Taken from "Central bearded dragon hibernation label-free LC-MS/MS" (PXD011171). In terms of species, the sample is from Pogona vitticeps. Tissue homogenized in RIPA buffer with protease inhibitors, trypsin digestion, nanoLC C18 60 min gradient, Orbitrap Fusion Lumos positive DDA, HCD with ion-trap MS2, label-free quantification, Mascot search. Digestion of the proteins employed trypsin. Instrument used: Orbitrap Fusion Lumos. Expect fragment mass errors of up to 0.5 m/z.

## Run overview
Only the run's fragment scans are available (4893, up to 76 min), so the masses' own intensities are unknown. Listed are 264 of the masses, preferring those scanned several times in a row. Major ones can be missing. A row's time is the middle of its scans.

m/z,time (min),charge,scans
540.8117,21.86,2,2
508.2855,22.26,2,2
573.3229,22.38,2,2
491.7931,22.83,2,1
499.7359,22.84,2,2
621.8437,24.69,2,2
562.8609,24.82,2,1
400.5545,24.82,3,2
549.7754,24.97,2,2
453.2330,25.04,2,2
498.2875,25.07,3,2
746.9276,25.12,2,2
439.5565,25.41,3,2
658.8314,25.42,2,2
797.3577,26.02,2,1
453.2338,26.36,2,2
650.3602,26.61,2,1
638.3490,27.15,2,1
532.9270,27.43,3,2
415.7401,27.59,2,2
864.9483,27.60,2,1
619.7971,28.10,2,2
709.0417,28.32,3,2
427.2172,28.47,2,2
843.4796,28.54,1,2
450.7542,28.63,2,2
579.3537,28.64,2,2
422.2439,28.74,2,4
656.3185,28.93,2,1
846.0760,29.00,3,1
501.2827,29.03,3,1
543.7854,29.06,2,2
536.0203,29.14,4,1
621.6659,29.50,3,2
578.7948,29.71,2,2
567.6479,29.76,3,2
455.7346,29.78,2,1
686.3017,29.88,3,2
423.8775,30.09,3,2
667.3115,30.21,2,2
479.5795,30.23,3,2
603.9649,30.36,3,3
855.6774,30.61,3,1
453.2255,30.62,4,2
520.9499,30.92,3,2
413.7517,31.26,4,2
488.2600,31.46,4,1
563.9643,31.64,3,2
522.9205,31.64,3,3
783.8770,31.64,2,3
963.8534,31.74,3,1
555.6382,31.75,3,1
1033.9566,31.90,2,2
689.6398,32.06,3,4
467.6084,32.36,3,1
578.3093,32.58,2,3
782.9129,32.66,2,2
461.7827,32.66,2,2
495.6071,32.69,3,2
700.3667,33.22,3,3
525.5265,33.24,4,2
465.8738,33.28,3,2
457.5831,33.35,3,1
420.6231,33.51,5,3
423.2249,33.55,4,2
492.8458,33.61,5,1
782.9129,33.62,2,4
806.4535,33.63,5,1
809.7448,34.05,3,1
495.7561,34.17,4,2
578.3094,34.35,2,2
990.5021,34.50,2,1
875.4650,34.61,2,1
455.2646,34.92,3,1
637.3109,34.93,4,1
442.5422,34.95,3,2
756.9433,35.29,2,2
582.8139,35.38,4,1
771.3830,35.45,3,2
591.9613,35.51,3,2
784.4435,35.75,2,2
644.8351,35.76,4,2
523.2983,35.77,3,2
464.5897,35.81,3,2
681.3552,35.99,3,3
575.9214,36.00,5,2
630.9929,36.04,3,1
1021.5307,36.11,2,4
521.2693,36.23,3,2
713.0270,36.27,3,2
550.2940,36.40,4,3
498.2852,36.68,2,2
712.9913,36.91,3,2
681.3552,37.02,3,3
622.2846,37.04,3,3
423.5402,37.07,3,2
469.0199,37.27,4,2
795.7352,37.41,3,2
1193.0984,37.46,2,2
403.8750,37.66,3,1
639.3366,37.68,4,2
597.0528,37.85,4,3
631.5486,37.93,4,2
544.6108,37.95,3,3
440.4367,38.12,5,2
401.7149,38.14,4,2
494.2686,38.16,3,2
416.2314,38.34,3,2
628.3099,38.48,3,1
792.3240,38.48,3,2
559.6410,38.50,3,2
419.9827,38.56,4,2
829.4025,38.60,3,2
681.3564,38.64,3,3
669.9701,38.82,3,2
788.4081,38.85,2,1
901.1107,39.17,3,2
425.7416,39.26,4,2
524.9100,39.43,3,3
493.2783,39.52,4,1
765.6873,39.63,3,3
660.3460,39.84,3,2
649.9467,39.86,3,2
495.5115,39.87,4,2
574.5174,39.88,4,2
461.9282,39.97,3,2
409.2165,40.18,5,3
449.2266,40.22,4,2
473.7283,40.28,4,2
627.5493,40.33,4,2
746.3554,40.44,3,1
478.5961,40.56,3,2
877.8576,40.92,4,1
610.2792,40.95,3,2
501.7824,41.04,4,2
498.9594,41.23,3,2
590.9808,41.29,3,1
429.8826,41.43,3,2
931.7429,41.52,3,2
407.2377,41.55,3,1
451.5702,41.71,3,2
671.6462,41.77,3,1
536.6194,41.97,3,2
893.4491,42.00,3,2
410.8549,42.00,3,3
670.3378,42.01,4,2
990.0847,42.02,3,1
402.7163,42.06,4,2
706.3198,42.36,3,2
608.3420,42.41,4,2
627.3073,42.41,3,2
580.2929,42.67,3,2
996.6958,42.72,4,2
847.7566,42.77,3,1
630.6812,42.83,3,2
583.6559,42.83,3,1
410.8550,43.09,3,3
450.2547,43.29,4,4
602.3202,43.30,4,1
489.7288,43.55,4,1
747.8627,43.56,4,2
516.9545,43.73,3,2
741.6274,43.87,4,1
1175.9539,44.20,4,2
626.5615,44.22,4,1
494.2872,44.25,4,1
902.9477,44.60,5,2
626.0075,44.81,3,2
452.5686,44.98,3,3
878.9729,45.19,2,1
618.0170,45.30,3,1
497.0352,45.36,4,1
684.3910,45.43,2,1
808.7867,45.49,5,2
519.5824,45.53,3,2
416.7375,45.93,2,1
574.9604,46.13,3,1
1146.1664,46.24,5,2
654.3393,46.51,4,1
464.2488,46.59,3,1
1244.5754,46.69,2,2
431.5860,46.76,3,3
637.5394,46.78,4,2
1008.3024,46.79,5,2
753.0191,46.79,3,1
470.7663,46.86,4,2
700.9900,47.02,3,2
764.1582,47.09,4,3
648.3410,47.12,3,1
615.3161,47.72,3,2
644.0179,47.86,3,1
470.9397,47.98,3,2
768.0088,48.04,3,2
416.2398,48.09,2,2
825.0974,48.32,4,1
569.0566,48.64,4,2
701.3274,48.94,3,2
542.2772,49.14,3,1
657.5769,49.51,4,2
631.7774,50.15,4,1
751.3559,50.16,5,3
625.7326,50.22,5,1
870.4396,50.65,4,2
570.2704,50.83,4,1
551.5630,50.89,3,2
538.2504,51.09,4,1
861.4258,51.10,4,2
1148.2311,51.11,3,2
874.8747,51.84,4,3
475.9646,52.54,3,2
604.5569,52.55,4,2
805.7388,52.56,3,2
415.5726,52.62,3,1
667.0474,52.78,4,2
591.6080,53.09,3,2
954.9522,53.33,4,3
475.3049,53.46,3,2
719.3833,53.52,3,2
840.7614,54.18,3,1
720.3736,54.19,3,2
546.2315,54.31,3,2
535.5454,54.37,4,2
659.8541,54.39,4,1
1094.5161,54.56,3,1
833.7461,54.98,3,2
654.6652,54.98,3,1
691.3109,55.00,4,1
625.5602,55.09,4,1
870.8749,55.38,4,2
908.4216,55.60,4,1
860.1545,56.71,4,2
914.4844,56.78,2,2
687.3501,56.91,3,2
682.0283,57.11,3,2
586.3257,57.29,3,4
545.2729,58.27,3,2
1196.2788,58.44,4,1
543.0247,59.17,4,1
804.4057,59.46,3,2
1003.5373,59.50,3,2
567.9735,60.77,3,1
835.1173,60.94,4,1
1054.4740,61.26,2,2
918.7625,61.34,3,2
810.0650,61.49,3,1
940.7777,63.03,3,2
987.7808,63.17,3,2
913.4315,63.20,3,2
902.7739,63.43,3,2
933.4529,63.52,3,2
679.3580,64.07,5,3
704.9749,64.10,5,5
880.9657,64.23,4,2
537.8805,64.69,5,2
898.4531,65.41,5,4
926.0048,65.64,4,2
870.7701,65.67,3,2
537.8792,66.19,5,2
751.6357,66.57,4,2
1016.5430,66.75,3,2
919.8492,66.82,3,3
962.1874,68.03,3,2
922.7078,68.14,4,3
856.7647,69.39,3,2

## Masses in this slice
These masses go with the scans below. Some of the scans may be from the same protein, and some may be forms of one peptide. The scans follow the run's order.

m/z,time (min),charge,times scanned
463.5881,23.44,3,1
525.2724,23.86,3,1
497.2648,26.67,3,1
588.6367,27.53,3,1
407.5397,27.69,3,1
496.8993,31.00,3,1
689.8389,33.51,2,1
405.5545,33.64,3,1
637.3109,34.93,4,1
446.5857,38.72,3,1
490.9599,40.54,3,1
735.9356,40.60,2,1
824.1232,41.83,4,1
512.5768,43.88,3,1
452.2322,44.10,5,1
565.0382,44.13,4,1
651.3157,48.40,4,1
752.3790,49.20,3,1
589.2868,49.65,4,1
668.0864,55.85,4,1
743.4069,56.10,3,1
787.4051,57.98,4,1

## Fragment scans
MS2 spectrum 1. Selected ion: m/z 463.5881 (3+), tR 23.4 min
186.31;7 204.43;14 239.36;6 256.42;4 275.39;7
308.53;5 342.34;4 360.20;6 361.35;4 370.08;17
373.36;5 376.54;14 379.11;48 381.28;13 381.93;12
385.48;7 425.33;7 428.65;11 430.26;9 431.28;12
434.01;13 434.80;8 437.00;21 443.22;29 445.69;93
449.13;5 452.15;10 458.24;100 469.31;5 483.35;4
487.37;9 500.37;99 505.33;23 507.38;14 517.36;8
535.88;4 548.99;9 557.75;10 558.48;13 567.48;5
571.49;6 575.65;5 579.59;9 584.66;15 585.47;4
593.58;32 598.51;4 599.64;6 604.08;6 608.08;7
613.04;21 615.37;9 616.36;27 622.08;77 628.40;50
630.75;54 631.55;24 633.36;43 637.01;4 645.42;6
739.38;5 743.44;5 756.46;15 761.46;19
Assignments:
500.37	y4
445.69	b7 2+
622.08	b10 2+
630.75	y10 2+
628.40	y5
379.11	y6 2+
633.36	b5
613.04	b10-H2O 2+
761.46	b6
756.46	y6
381.28	b6 2+
557.75	b9 2+
615.37	b5-H2O
548.99	b9-H2O 2+
517.36	y8 2+
743.44	b6-H2O
483.35	y4-NH3
Assignment: ELLNYQQKPQK (prob. 85%)
Protein: Uncharacterized protein C4orf17 homolog (C5H4orf17, A0ABM5GK04)

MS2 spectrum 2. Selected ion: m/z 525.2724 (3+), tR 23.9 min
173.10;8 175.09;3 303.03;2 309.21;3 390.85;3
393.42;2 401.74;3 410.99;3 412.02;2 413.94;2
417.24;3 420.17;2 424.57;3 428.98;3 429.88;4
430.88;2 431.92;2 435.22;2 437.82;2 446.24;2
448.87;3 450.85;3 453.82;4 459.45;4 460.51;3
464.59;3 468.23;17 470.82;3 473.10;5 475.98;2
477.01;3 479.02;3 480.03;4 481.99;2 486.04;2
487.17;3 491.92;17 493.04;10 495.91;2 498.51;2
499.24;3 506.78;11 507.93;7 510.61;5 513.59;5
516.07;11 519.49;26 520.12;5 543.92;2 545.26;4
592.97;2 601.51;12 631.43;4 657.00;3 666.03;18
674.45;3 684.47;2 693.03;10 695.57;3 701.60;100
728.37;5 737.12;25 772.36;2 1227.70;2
Assignments:
519.49	precursor-H2O 3+
601.51	y5
473.10	b3
631.43	y10 2+
657.00	b10 2+
487.17	b7 2+
175.09	y1
543.92	b8 2+
Assignment: RRC[Carbamidomethyl]ILC[Carbamidomethyl]NLPESR (prob. 70%)
Protein: E3 ubiquitin-protein ligase DCST1 (DCST1, A0ABM5F4W2), if the peptide is right

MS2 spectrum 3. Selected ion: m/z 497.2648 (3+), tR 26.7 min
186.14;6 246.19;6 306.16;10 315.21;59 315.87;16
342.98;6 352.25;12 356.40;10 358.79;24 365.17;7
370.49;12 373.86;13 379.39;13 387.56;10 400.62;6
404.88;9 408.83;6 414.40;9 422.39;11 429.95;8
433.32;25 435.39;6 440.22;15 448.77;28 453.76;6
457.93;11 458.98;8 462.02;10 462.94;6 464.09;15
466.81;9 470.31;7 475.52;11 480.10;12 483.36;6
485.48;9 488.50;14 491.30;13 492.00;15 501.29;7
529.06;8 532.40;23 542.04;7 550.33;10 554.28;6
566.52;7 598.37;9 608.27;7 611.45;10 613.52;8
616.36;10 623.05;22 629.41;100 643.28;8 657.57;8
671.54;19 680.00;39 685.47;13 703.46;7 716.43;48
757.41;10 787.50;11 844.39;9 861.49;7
Assignments:
629.41	y6
315.21	y6 2+
716.43	y7
680.00	y13 2+
433.32	y4
358.79	y7 2+
532.40	y5
623.05	y12 2+
491.30	precursor-H2O 3+
352.25	b6 2+
787.50	y8
422.39	b8-H2O 2+
616.36	b5
611.45	y6-H2O
703.46	b6
861.49	b8
246.19	b2
Assignment: MNKQNSASPVGKTK (prob. 99%)
Protein: non-specific serine/threonine protein kinase (MINK1, A0ABM5EJS6)

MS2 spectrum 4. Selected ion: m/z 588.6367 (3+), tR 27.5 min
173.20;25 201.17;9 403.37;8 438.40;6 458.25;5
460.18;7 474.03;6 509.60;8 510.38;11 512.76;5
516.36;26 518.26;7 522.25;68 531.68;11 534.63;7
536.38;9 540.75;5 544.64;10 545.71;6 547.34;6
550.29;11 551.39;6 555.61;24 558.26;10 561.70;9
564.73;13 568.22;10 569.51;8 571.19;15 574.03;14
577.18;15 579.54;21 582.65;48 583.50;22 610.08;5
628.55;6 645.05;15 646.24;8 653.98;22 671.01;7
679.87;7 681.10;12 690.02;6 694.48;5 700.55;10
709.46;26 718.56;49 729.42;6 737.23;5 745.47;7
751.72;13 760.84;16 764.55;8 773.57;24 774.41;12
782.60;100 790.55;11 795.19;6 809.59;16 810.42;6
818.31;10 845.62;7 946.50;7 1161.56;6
Assignments: no assignments
Assignment: not identified

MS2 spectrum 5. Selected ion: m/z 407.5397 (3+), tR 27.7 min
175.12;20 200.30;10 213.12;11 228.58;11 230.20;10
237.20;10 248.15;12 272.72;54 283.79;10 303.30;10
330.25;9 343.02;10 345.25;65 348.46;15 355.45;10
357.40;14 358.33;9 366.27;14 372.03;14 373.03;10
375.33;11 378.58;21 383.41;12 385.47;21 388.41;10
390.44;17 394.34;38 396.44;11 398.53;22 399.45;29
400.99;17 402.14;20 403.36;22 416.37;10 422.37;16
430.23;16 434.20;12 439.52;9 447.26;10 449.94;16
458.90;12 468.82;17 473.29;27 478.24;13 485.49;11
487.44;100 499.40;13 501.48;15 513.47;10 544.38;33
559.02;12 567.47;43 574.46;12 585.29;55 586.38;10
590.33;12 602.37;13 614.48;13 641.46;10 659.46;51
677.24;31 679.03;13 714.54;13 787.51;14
Assignments:
487.44	y9 2+
345.25	y3
272.72	y5 2+
659.46	y6
567.47	y10 2+
394.34	y7 2+
544.38	y5
677.24	b6
473.29	y4
175.12	y1
787.51	y7
248.15	b2
434.20	b4
330.25	y6 2+ or b6-H2O 2+
Assignment: SC[Carbamidomethyl]GEKDAKGLR (prob. 99%)
Protein: mitogen-activated protein kinase kinase kinase (MAP3K5, A0A6J0SJ01)

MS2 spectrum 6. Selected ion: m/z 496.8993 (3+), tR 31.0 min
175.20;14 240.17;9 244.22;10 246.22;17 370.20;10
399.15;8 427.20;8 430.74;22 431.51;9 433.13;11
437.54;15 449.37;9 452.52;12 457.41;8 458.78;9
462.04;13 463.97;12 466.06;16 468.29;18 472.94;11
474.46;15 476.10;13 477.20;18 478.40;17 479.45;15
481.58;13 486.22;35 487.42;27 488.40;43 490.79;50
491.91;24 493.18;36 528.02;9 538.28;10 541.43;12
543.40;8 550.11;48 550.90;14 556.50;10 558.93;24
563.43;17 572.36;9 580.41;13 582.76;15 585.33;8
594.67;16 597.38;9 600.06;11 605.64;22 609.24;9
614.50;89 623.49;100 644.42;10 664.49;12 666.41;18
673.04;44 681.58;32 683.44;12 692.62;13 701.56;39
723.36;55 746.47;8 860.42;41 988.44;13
Assignments:
623.49	y11 2+
723.36	y7
673.04	y12 2+
860.42	y8
701.56	y13 2+
558.93	y10 2+
430.74	y8 2+
666.41	y6
246.22	y2
175.20	y1
988.44	y9
538.28	y4
244.22	b3
609.24	y5
Assignment: SGVEQQHGGAYEAR (prob. 99%)
Protein: RalBP1-associated Eps domain-containing protein 2 isoform X1 (REPS2, A0ABM5FYI2)

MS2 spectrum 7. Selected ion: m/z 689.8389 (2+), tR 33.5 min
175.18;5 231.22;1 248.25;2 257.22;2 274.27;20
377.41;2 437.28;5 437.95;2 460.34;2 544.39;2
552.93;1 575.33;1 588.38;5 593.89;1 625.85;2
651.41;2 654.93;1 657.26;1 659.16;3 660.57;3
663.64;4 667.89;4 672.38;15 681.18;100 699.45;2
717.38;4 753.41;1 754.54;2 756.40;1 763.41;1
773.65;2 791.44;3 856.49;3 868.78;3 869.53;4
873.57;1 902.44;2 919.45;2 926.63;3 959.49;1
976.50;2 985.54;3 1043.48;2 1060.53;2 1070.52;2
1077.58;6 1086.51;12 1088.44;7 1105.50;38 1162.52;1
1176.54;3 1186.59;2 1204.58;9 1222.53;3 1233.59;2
Assignments:
681.18	precursor-H2O 2+
1105.50	b9
274.27	y2
1086.51	y9-NH3
1204.58	b10
1088.44	b9-NH3
1077.58	a9
175.18	y1
437.28	y7 2+
588.38	y5
717.38	y6
791.44	b6
1176.54	a10
985.54	y8-NH3
856.49	y7-NH3
1233.59	y10-NH3
248.25	a2
1186.59	b10-H2O
976.50	b8
460.34	y4
919.45	b7
Assignment: QFTEREQGEVR (prob. 99%)
Protein: Ubiquitin carboxyl-terminal hydrolase (UCHL1, A0A6J0T016)

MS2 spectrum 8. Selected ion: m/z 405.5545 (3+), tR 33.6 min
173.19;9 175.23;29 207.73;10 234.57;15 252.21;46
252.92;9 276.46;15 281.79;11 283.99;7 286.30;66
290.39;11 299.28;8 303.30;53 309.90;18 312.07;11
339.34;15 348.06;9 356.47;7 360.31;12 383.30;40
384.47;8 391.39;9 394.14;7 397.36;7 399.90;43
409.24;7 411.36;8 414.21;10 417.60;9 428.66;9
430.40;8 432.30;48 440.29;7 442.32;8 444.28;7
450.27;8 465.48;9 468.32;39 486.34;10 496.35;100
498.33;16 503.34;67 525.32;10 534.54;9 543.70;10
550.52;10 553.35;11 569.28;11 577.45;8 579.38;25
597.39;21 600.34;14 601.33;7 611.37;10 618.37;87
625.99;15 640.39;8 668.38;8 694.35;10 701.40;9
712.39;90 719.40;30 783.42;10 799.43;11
Assignments:
496.35	b4
712.39	b6
618.37	y5
503.34	y4
303.30	y2
432.30	y3
252.21	y4 2+
399.90	precursor-H2O 3+
383.30	b3
719.40	y6
175.23	y1
579.38	b5-H2O
597.39	b5
309.90	y5 2+
360.31	y6 2+
290.39	b5-H2O 2+
783.42	b7
486.34	y4-NH3
543.70	y9 2+
465.48	y8 2+
299.28	b5 2+
384.47	b3 isotope
Assignment: [Acetyl]-SRPLTDAEKR (prob. 99%)
Protein: Alpha-1,4 glucan phosphorylase (PYGM, A0A6J0UG01)

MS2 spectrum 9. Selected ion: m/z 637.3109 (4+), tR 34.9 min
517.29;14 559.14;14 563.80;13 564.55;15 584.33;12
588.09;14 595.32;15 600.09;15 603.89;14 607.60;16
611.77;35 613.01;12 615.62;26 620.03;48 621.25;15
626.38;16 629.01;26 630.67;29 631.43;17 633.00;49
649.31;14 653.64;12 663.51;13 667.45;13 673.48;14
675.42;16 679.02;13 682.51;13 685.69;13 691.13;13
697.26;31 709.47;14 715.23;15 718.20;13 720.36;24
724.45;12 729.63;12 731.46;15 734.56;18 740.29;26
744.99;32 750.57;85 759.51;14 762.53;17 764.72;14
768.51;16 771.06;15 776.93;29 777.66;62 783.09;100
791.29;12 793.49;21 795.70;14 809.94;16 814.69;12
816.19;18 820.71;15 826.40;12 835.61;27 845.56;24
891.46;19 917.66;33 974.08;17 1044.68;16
Assignments:
783.09	y22 3+
633.00	precursor-H2O 4+
917.66	y17 2+
697.26	y20 3+
776.93	y14 2+
845.56	y15 2+
891.46	y7
974.08	y18 2+
762.53	y6
Assignment: AKEEAALGSHGSSTTEVEKETQEK (prob. 99%)
Protein: V-type proton ATPase subunit G (ATP6V1G1, A0ABM5F5K2)

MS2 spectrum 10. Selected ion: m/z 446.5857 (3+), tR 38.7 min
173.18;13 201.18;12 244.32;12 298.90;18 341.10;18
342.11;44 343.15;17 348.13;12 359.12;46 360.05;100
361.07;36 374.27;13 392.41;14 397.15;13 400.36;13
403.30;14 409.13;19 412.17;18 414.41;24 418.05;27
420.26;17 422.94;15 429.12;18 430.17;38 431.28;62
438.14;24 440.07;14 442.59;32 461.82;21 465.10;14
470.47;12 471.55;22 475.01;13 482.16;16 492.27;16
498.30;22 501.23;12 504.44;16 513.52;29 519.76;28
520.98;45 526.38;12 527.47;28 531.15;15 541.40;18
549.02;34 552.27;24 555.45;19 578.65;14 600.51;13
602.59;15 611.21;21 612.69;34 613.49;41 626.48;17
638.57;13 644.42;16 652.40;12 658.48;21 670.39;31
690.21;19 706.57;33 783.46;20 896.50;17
Assignments:
549.02	y9 2+
612.69	y10 2+
670.39	y5
513.52	y8 2+
783.46	y6
555.45	b5
412.17	y3
541.40	y4
896.50	y7
392.41	y6 2+
Assignment: IKAELLEEHQK (prob. 99%)
Protein: Multifunctional fusion protein (ALDH4A1, A0A6J0SVU2)

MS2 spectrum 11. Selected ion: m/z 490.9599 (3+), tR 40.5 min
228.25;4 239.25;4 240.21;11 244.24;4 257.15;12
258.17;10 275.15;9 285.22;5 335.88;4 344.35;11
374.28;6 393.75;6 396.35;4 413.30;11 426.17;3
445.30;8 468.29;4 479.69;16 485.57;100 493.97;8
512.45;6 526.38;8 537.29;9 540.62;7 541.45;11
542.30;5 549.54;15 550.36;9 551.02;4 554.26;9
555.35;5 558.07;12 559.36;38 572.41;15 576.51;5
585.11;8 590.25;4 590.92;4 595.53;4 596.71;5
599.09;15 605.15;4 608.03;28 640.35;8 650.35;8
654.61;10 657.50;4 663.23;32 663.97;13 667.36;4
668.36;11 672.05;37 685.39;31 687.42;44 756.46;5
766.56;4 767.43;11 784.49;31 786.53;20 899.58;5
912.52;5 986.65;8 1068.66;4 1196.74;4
Assignments:
687.42	y6
559.36	y5
672.05	y12 2+
663.23	b12 2+
784.49	b7
685.39	b6
608.03	y11 2+
786.53	y7
572.41	b5
599.09	b11 2+ or y11-H2O 2+
549.54	b10 2+
257.15	b2
767.43	b7-NH3
240.21	b2-NH3
668.36	b6-NH3
344.35	y6 2+
554.26	b5-H2O
275.15	y2
445.30	y4
986.65	y9
493.97	y9 2+
393.75	y7 2+
374.28	y3
899.58	y8
912.52	b8
667.36	b6-H2O
468.29	b4-NH3
239.25	b2-H2O
1196.74	b11
766.56	b7-H2O
Assignment: KQDLSLVKNAVQK (prob. 99%)
Protein: V-type proton ATPase subunit E 1 (ATP6V1E1, A0A6J0TB53)

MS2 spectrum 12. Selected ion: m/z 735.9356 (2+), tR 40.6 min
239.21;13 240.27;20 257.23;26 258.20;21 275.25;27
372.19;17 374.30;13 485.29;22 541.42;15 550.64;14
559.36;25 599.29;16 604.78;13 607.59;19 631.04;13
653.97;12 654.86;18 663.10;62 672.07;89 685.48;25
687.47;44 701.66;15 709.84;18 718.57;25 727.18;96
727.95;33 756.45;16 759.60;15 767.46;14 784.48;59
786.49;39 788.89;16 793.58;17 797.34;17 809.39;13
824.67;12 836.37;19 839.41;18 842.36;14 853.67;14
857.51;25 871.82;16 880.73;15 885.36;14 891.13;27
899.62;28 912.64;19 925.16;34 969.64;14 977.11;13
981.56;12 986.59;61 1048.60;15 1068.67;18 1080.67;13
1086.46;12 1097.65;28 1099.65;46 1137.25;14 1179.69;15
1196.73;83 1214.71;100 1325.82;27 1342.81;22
Same neutral mass as scan 11, at another charge and at about the same time. The peaks in common include that scan's y2, y3, y5, y6, y7, y8, y9 and y12 2+.
Assignments:
1214.71	y11
727.18	precursor-H2O 2+
672.07	y12 2+
1196.73	b11
663.10	b12 2+ or y12-H2O 2+
986.59	y9
784.48	b7
1099.65	y10
687.47	y6
786.49	y7
899.62	y8
1097.65	b10
275.25	y2
257.23	b2
685.48	b6
559.36	y5
1342.81	y12
485.29	b4
912.64	b8
372.19	b3
756.45	a7
1179.69	b11-NH3
541.42	y5-H2O or y10-H2O 2+
550.64	y10 2+
969.64	y9-NH3
767.46	b7-NH3
374.30	y3
1080.67	b10-NH3
239.21	b2-H2O
Assignment: KQDLSLVKNAVQK (prob. 99%)
Protein: V-type proton ATPase subunit E 1 (ATP6V1E1, A0A6J0TB53)

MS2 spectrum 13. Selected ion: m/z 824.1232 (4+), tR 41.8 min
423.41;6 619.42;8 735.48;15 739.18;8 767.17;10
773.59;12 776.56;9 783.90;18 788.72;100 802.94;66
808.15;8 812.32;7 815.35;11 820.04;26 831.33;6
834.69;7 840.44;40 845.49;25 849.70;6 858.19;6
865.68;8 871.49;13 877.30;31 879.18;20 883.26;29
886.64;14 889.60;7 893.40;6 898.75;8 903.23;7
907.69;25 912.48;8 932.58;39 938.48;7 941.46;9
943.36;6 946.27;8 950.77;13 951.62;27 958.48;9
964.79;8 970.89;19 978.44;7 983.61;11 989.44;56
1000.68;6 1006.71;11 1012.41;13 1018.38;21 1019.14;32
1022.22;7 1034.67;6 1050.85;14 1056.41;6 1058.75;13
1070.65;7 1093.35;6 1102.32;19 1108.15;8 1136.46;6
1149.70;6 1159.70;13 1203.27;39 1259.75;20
Assignments:
989.44	y29 3+
840.44	y25 3+
1203.27	y24 2+
845.49	y9
907.69	y18 2+
1018.38	y30 3+
1259.75	y25 2+
879.18	y17 2+
1102.32	y22 2+
1050.85	y31 3+
1058.75	y21 2+
950.77	y19 2+
1159.70	y23 2+
871.49	b9-H2O
773.59	y23 3+
958.48	b10-H2O
619.42	y7
1070.65	y11
889.60	b9
423.41	y9 2+
Assignment: SGPSGDFQLSDSSQSGPSGERC[Carbamidomethyl]PKPEGSGVSGR (prob. 90%)
Protein: Mitochondrial antiviral-signaling protein (MAVS, A0A6J0UNL2)

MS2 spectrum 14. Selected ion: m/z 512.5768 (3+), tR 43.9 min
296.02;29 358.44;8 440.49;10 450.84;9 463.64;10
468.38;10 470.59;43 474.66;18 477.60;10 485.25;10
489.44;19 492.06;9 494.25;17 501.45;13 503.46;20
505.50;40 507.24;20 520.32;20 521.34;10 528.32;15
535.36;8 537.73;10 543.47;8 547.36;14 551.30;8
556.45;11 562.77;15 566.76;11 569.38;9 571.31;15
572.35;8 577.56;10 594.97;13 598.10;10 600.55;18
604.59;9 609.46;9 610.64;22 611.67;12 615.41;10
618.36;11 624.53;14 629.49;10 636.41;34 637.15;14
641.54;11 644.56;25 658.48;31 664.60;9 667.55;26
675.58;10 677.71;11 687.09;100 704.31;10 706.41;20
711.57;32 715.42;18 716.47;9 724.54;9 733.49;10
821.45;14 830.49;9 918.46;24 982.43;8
Assignments:
687.09	y13 2+
658.48	y12 2+
918.46	y8
706.41	y6
520.32	y4
715.42	b7
821.45	y7
618.36	b6
830.49	b8
716.47	b7 isotope
358.44	b7 2+
Assignment: YGSRGPPDADELMK (prob. 99%)
Protein: Glucose-6-phosphate 1-dehydrogenase (G6PD, A0ABM5FQB2)

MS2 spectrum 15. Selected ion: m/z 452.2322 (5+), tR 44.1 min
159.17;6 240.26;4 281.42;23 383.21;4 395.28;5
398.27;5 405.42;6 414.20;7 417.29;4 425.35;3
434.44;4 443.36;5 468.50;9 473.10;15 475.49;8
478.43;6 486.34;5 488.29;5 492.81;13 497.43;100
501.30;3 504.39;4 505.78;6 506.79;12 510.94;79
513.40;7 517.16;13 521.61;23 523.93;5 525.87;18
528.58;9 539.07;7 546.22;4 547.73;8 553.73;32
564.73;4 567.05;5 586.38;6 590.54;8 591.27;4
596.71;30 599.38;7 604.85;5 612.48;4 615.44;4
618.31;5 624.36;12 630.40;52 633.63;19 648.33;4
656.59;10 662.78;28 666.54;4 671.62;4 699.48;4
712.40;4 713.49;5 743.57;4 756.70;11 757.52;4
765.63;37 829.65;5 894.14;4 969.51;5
Assignments:
510.94	y12 3+
630.40	y15 3+
765.63	y12 2+
553.73	y13 3+
596.71	y14 3+
662.78	y16 3+
281.42	y4 2+
756.70	y12-H2O 2+ or y12-NH3 2+
829.65	y13 2+
894.14	y14 2+
666.54	y10 2+
Assignment: SANPTEKPTWAREVEERTR (prob. 98%)
Protein: non-specific serine/threonine protein kinase (MINK1, A0ABM5EJS6)

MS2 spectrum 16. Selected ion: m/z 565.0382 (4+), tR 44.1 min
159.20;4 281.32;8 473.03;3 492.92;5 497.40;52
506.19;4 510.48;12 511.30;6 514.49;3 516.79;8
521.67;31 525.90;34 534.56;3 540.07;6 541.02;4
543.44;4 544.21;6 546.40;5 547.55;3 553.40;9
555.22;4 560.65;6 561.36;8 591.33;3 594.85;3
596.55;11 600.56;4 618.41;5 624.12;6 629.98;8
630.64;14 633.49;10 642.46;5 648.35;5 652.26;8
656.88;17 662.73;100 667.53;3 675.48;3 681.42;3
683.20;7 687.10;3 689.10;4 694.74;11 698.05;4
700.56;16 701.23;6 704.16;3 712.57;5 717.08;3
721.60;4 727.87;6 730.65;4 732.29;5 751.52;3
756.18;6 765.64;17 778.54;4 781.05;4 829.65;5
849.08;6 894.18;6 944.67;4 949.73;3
The same neutral mass as scan 15, at another charge and at about the same time. Shared peaks include that scan's y12 2+, y13 2+, y13 3+, y14 2+, y14 3+, y15 3+ and y16 3+.
Assignments:
662.73	y16 3+
765.64	y12 2+
700.56	y17 3+
596.55	y14 3+
553.40	y13 3+
561.36	y4
629.98	y15 3+
849.08	b15 2+
894.18	y14 2+
829.65	y13 2+
944.67	y15 2+
717.08	y11 2+
Assignment: SANPTEKPTWAREVEERTR (prob. 98%)
Protein: non-specific serine/threonine protein kinase (MINK1, A0ABM5EJS6)

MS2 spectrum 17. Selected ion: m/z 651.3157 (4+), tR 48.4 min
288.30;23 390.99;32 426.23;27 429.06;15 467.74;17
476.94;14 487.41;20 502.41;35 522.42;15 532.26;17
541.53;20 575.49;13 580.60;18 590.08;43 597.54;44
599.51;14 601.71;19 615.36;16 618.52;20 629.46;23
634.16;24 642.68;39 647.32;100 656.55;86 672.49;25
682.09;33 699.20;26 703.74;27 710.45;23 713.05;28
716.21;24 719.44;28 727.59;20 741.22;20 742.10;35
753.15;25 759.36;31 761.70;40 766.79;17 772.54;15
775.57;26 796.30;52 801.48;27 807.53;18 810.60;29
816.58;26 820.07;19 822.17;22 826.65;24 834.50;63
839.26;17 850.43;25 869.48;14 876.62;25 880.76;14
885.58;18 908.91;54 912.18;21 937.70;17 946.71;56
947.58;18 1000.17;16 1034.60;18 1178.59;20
Assignments:
656.55	b11 2+
834.50	y7
590.08	y11 2+
761.70	y14 2+
390.99	b6 2+
713.05	b12 2+
719.44	y6
426.23	b7 2+
703.74	y13 2+ or b12-H2O 2+
912.18	y17 2+
487.41	y4
741.22	b13 2+
1178.59	y11
618.52	y5
541.53	b9 2+
1034.60	y9
522.42	b4
476.94	b8 2+
Assignment: LRDHEEATEDDLGSSIDTMAIKR (prob. 99%)
Protein: Capping protein, Arp2/3 and myosin-I linker protein 3 isoform X1 (CARMIL3, A0ABM5EJ41)

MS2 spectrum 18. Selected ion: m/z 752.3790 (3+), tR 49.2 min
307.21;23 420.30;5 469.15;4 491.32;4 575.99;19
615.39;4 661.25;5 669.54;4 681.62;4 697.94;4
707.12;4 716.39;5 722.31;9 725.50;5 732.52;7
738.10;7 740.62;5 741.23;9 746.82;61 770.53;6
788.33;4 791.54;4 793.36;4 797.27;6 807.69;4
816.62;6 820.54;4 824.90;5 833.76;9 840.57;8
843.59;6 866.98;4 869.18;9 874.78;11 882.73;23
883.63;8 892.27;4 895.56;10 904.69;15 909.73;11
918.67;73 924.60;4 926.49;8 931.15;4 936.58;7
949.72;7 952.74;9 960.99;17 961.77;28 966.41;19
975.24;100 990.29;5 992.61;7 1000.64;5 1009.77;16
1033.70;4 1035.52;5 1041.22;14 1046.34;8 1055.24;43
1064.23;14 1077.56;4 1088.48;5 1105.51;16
Assignments:
975.24	b17 2+
918.67	b16 2+
746.82	precursor-H2O 3+
1055.24	b18 2+
307.21	y2
575.99	y10 2+
1105.51	b9
1064.23	y18 2+
909.73	b16-H2O 2+
895.56	y8
833.76	b14 2+
1046.34	b18-H2O 2+
420.30	y3
491.32	y4
791.54	b6
Assignment: QFTEREQGEVRFSAVALC[Carbamidomethyl]K (prob. 99%)
Protein: Ubiquitin carboxyl-terminal hydrolase (UCHL1, A0A6J0T016)

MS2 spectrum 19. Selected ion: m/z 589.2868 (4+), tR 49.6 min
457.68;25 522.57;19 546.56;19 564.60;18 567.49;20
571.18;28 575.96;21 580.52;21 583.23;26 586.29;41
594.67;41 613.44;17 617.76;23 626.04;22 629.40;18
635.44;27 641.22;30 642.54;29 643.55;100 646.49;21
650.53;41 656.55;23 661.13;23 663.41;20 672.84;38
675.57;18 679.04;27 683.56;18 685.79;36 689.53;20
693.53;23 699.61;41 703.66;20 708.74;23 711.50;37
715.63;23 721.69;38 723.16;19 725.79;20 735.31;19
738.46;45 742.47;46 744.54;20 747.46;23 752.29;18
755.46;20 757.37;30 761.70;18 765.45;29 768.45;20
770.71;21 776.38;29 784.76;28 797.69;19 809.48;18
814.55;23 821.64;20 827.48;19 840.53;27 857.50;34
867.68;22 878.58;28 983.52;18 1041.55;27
Assignments:
643.55	y6
742.47	y7
586.29	y5
857.50	y8
765.45	b7
878.58	b8
1041.55	b9
635.44	b11 2+
747.46	b7-H2O
Assignment: KHPDADTLYVEEVDVGEANPR (prob. 99%)
Protein: Aminoacyl tRNA synthase complex-interacting multifunctional protein 1 isoform X3 (AIMP1, A0A6J0TWQ3)

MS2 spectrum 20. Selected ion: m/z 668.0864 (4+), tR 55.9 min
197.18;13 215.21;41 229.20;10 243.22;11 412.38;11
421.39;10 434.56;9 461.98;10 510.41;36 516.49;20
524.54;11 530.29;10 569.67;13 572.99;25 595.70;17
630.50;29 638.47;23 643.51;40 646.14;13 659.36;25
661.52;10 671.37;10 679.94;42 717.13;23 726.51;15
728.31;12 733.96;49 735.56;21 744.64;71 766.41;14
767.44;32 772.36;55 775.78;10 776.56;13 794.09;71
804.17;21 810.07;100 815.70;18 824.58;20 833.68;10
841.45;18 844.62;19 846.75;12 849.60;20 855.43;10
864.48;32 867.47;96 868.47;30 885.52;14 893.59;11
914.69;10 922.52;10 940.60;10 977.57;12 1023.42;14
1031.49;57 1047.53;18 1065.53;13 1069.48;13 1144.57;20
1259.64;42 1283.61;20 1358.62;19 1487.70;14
Assignments:
810.07	y21 3+
867.47	b8-H2O
744.64	y12 2+
794.09	y13 2+
1031.49	y8
772.36	y20 3+
733.96	y19 3+
679.94	y11 2+
1259.64	y10
215.21	a2
510.41	y4
767.44	y6
630.50	y10 2+
572.99	y9 2+
638.47	y5
735.56	y12-H2O 2+
1144.57	y9
516.49	y8 2+
1358.62	y11
844.62	y14 2+
1047.53	y18-H2O 2+
595.70	y15 3+
885.52	b8
1487.70	y12
1065.53	b10-H2O
243.22	b2
Assignment: EILDSRGNPTVEVDLYTEKGMFR (prob. 99%)
Protein: Alpha-enolase (ENO2, A0A6J0UNW7)

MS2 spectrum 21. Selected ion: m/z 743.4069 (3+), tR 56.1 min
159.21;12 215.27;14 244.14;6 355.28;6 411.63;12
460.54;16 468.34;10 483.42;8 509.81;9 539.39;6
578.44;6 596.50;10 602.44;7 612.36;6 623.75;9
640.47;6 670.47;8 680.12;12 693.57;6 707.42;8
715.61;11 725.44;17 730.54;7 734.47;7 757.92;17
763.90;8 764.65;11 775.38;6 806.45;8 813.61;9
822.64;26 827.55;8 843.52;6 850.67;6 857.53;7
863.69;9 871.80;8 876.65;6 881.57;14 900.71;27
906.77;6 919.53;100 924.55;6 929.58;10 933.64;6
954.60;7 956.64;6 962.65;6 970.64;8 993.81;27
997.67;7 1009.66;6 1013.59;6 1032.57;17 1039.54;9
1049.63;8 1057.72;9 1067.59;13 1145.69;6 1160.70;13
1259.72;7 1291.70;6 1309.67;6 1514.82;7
Assignments:
919.53	y8
993.81	y18 2+
900.71	y17 2+
822.64	y15 2+
1032.57	y9
725.44	y6
757.92	y14 2+
460.54	y8 2+
215.27	b3 2+ or a2
1160.70	y10
159.21	immonium W
468.34	b4-H2O
813.61	y15-H2O 2+
871.80	y16 2+
707.42	y6-H2O
1514.82	y14
1259.72	y11
1291.70	b12-H2O
1309.67	b12
Assignment: EIWGVEPSAVKIPPPNIPRE (prob. 99%)
Protein: a variant or close relative of Alpha-1,4 glucan phosphorylase (PYGM, A0A6J0UG01)

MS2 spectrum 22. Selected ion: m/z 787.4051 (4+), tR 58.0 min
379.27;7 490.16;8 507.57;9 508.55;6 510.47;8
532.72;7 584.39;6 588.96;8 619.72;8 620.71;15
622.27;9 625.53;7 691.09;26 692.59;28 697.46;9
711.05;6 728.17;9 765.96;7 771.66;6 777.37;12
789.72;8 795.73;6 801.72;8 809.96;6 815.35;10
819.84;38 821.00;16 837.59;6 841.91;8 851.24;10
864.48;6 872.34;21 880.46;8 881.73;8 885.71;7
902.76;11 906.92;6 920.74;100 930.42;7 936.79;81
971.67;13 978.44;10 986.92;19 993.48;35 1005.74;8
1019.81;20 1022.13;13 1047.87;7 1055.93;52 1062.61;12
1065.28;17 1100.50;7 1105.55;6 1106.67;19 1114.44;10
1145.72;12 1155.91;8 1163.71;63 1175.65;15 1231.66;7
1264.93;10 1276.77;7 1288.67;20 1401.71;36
Assignments:
920.74	y8
1163.71	y11
1055.93	b19-H2O 2+
819.84	y7 or b22 3+
1401.71	b12
872.34	b15 2+
1288.67	b11
1019.81	y9
986.92	y18 2+
1106.67	y10
1175.65	b10
620.71	y17 3+
1062.61	b9
1145.72	y11-H2O
902.76	b8 or y8-H2O
1114.44	b20 2+ or y20-H2O 2+
1264.93	b23 2+
815.35	b14 2+
1155.91	b21-H2O 2+
510.47	y9 2+
1276.77	y12
930.42	y17 2+
Assignment: AVEEKAC[Carbamidomethyl]NC[Carbamidomethyl]LLLKVNQIGSVTEAIQAC[Carbamidomethyl]K (prob. 99%)
Protein: Alpha-enolase (ENO2, A0A6J0UNW7)

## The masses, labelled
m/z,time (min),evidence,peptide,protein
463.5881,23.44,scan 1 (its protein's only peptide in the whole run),ELLNYQQKPQK,C5H4orf17 (rests on one peptide)
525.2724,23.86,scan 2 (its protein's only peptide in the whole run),RRC[Carbamidomethyl]ILC[Carbamidomethyl]NLPESR (uncertain),"DCST1, if the peptide is right (rests on one peptide)"
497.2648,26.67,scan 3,MNKQNSASPVGKTK,MINK1
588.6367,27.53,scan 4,unlabelled,-
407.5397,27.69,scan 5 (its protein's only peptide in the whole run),SC[Carbamidomethyl]GEKDAKGLR,MAP3K5 (rests on one peptide)
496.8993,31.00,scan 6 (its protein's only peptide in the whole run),SGVEQQHGGAYEAR,REPS2 (rests on one peptide)
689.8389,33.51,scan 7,QFTEREQGEVR,UCHL1
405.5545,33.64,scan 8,[Acetyl]-SRPLTDAEKR,PYGM
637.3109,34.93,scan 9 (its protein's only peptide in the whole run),AKEEAALGSHGSSTTEVEKETQEK,ATP6V1G1 (rests on one peptide)
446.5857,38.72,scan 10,IKAELLEEHQK,ALDH4A1
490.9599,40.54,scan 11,KQDLSLVKNAVQK,ATP6V1E1
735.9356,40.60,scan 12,KQDLSLVKNAVQK,ATP6V1E1
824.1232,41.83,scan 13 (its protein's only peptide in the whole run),SGPSGDFQLSDSSQSGPSGERC[Carbamidomethyl]PKPEGSGVSGR,MAVS (rests on one peptide)
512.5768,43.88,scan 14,YGSRGPPDADELMK,G6PD
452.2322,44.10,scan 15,SANPTEKPTWAREVEERTR,MINK1
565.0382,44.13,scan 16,SANPTEKPTWAREVEERTR,MINK1
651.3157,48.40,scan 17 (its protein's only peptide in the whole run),LRDHEEATEDDLGSSIDTMAIKR,CARMIL3 (rests on one peptide)
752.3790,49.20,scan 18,QFTEREQGEVRFSAVALC[Carbamidomethyl]K,UCHL1
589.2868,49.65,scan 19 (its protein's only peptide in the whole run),KHPDADTLYVEEVDVGEANPR,AIMP1 (rests on one peptide)
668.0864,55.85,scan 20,EILDSRGNPTVEVDLYTEKGMFR,ENO2
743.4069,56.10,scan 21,EIWGVEPSAVKIPPPNIPRE,a variant or close relative of PYGM
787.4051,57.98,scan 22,AVEEKAC[Carbamidomethyl]NC[Carbamidomethyl]LLLKVNQIGSVTEAIQAC[Carbamidomethyl]K,ENO2

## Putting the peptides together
- Scans 3, 15 and 16: 2 peptides of non-specific serine/threonine protein kinase (MINK1, A0ABM5EJS6). These scans cover residues 538-570 of its 1400 residues.
- Scans 7 and 18: 2 peptides of Ubiquitin carboxyl-terminal hydrolase (UCHL1, A0A6J0T016). These scans cover residues 204-222 of its 224 residues.
- Scans 8 and 21: 2 peptides of Alpha-1,4 glucan phosphorylase (PYGM, A0A6J0UG01) or of its close relatives.
- Scans 20 and 22: 2 peptides of Alpha-enolase (ENO2, A0A6J0UNW7). These scans cover residues 10-32 and 331-358 of its 434 residues.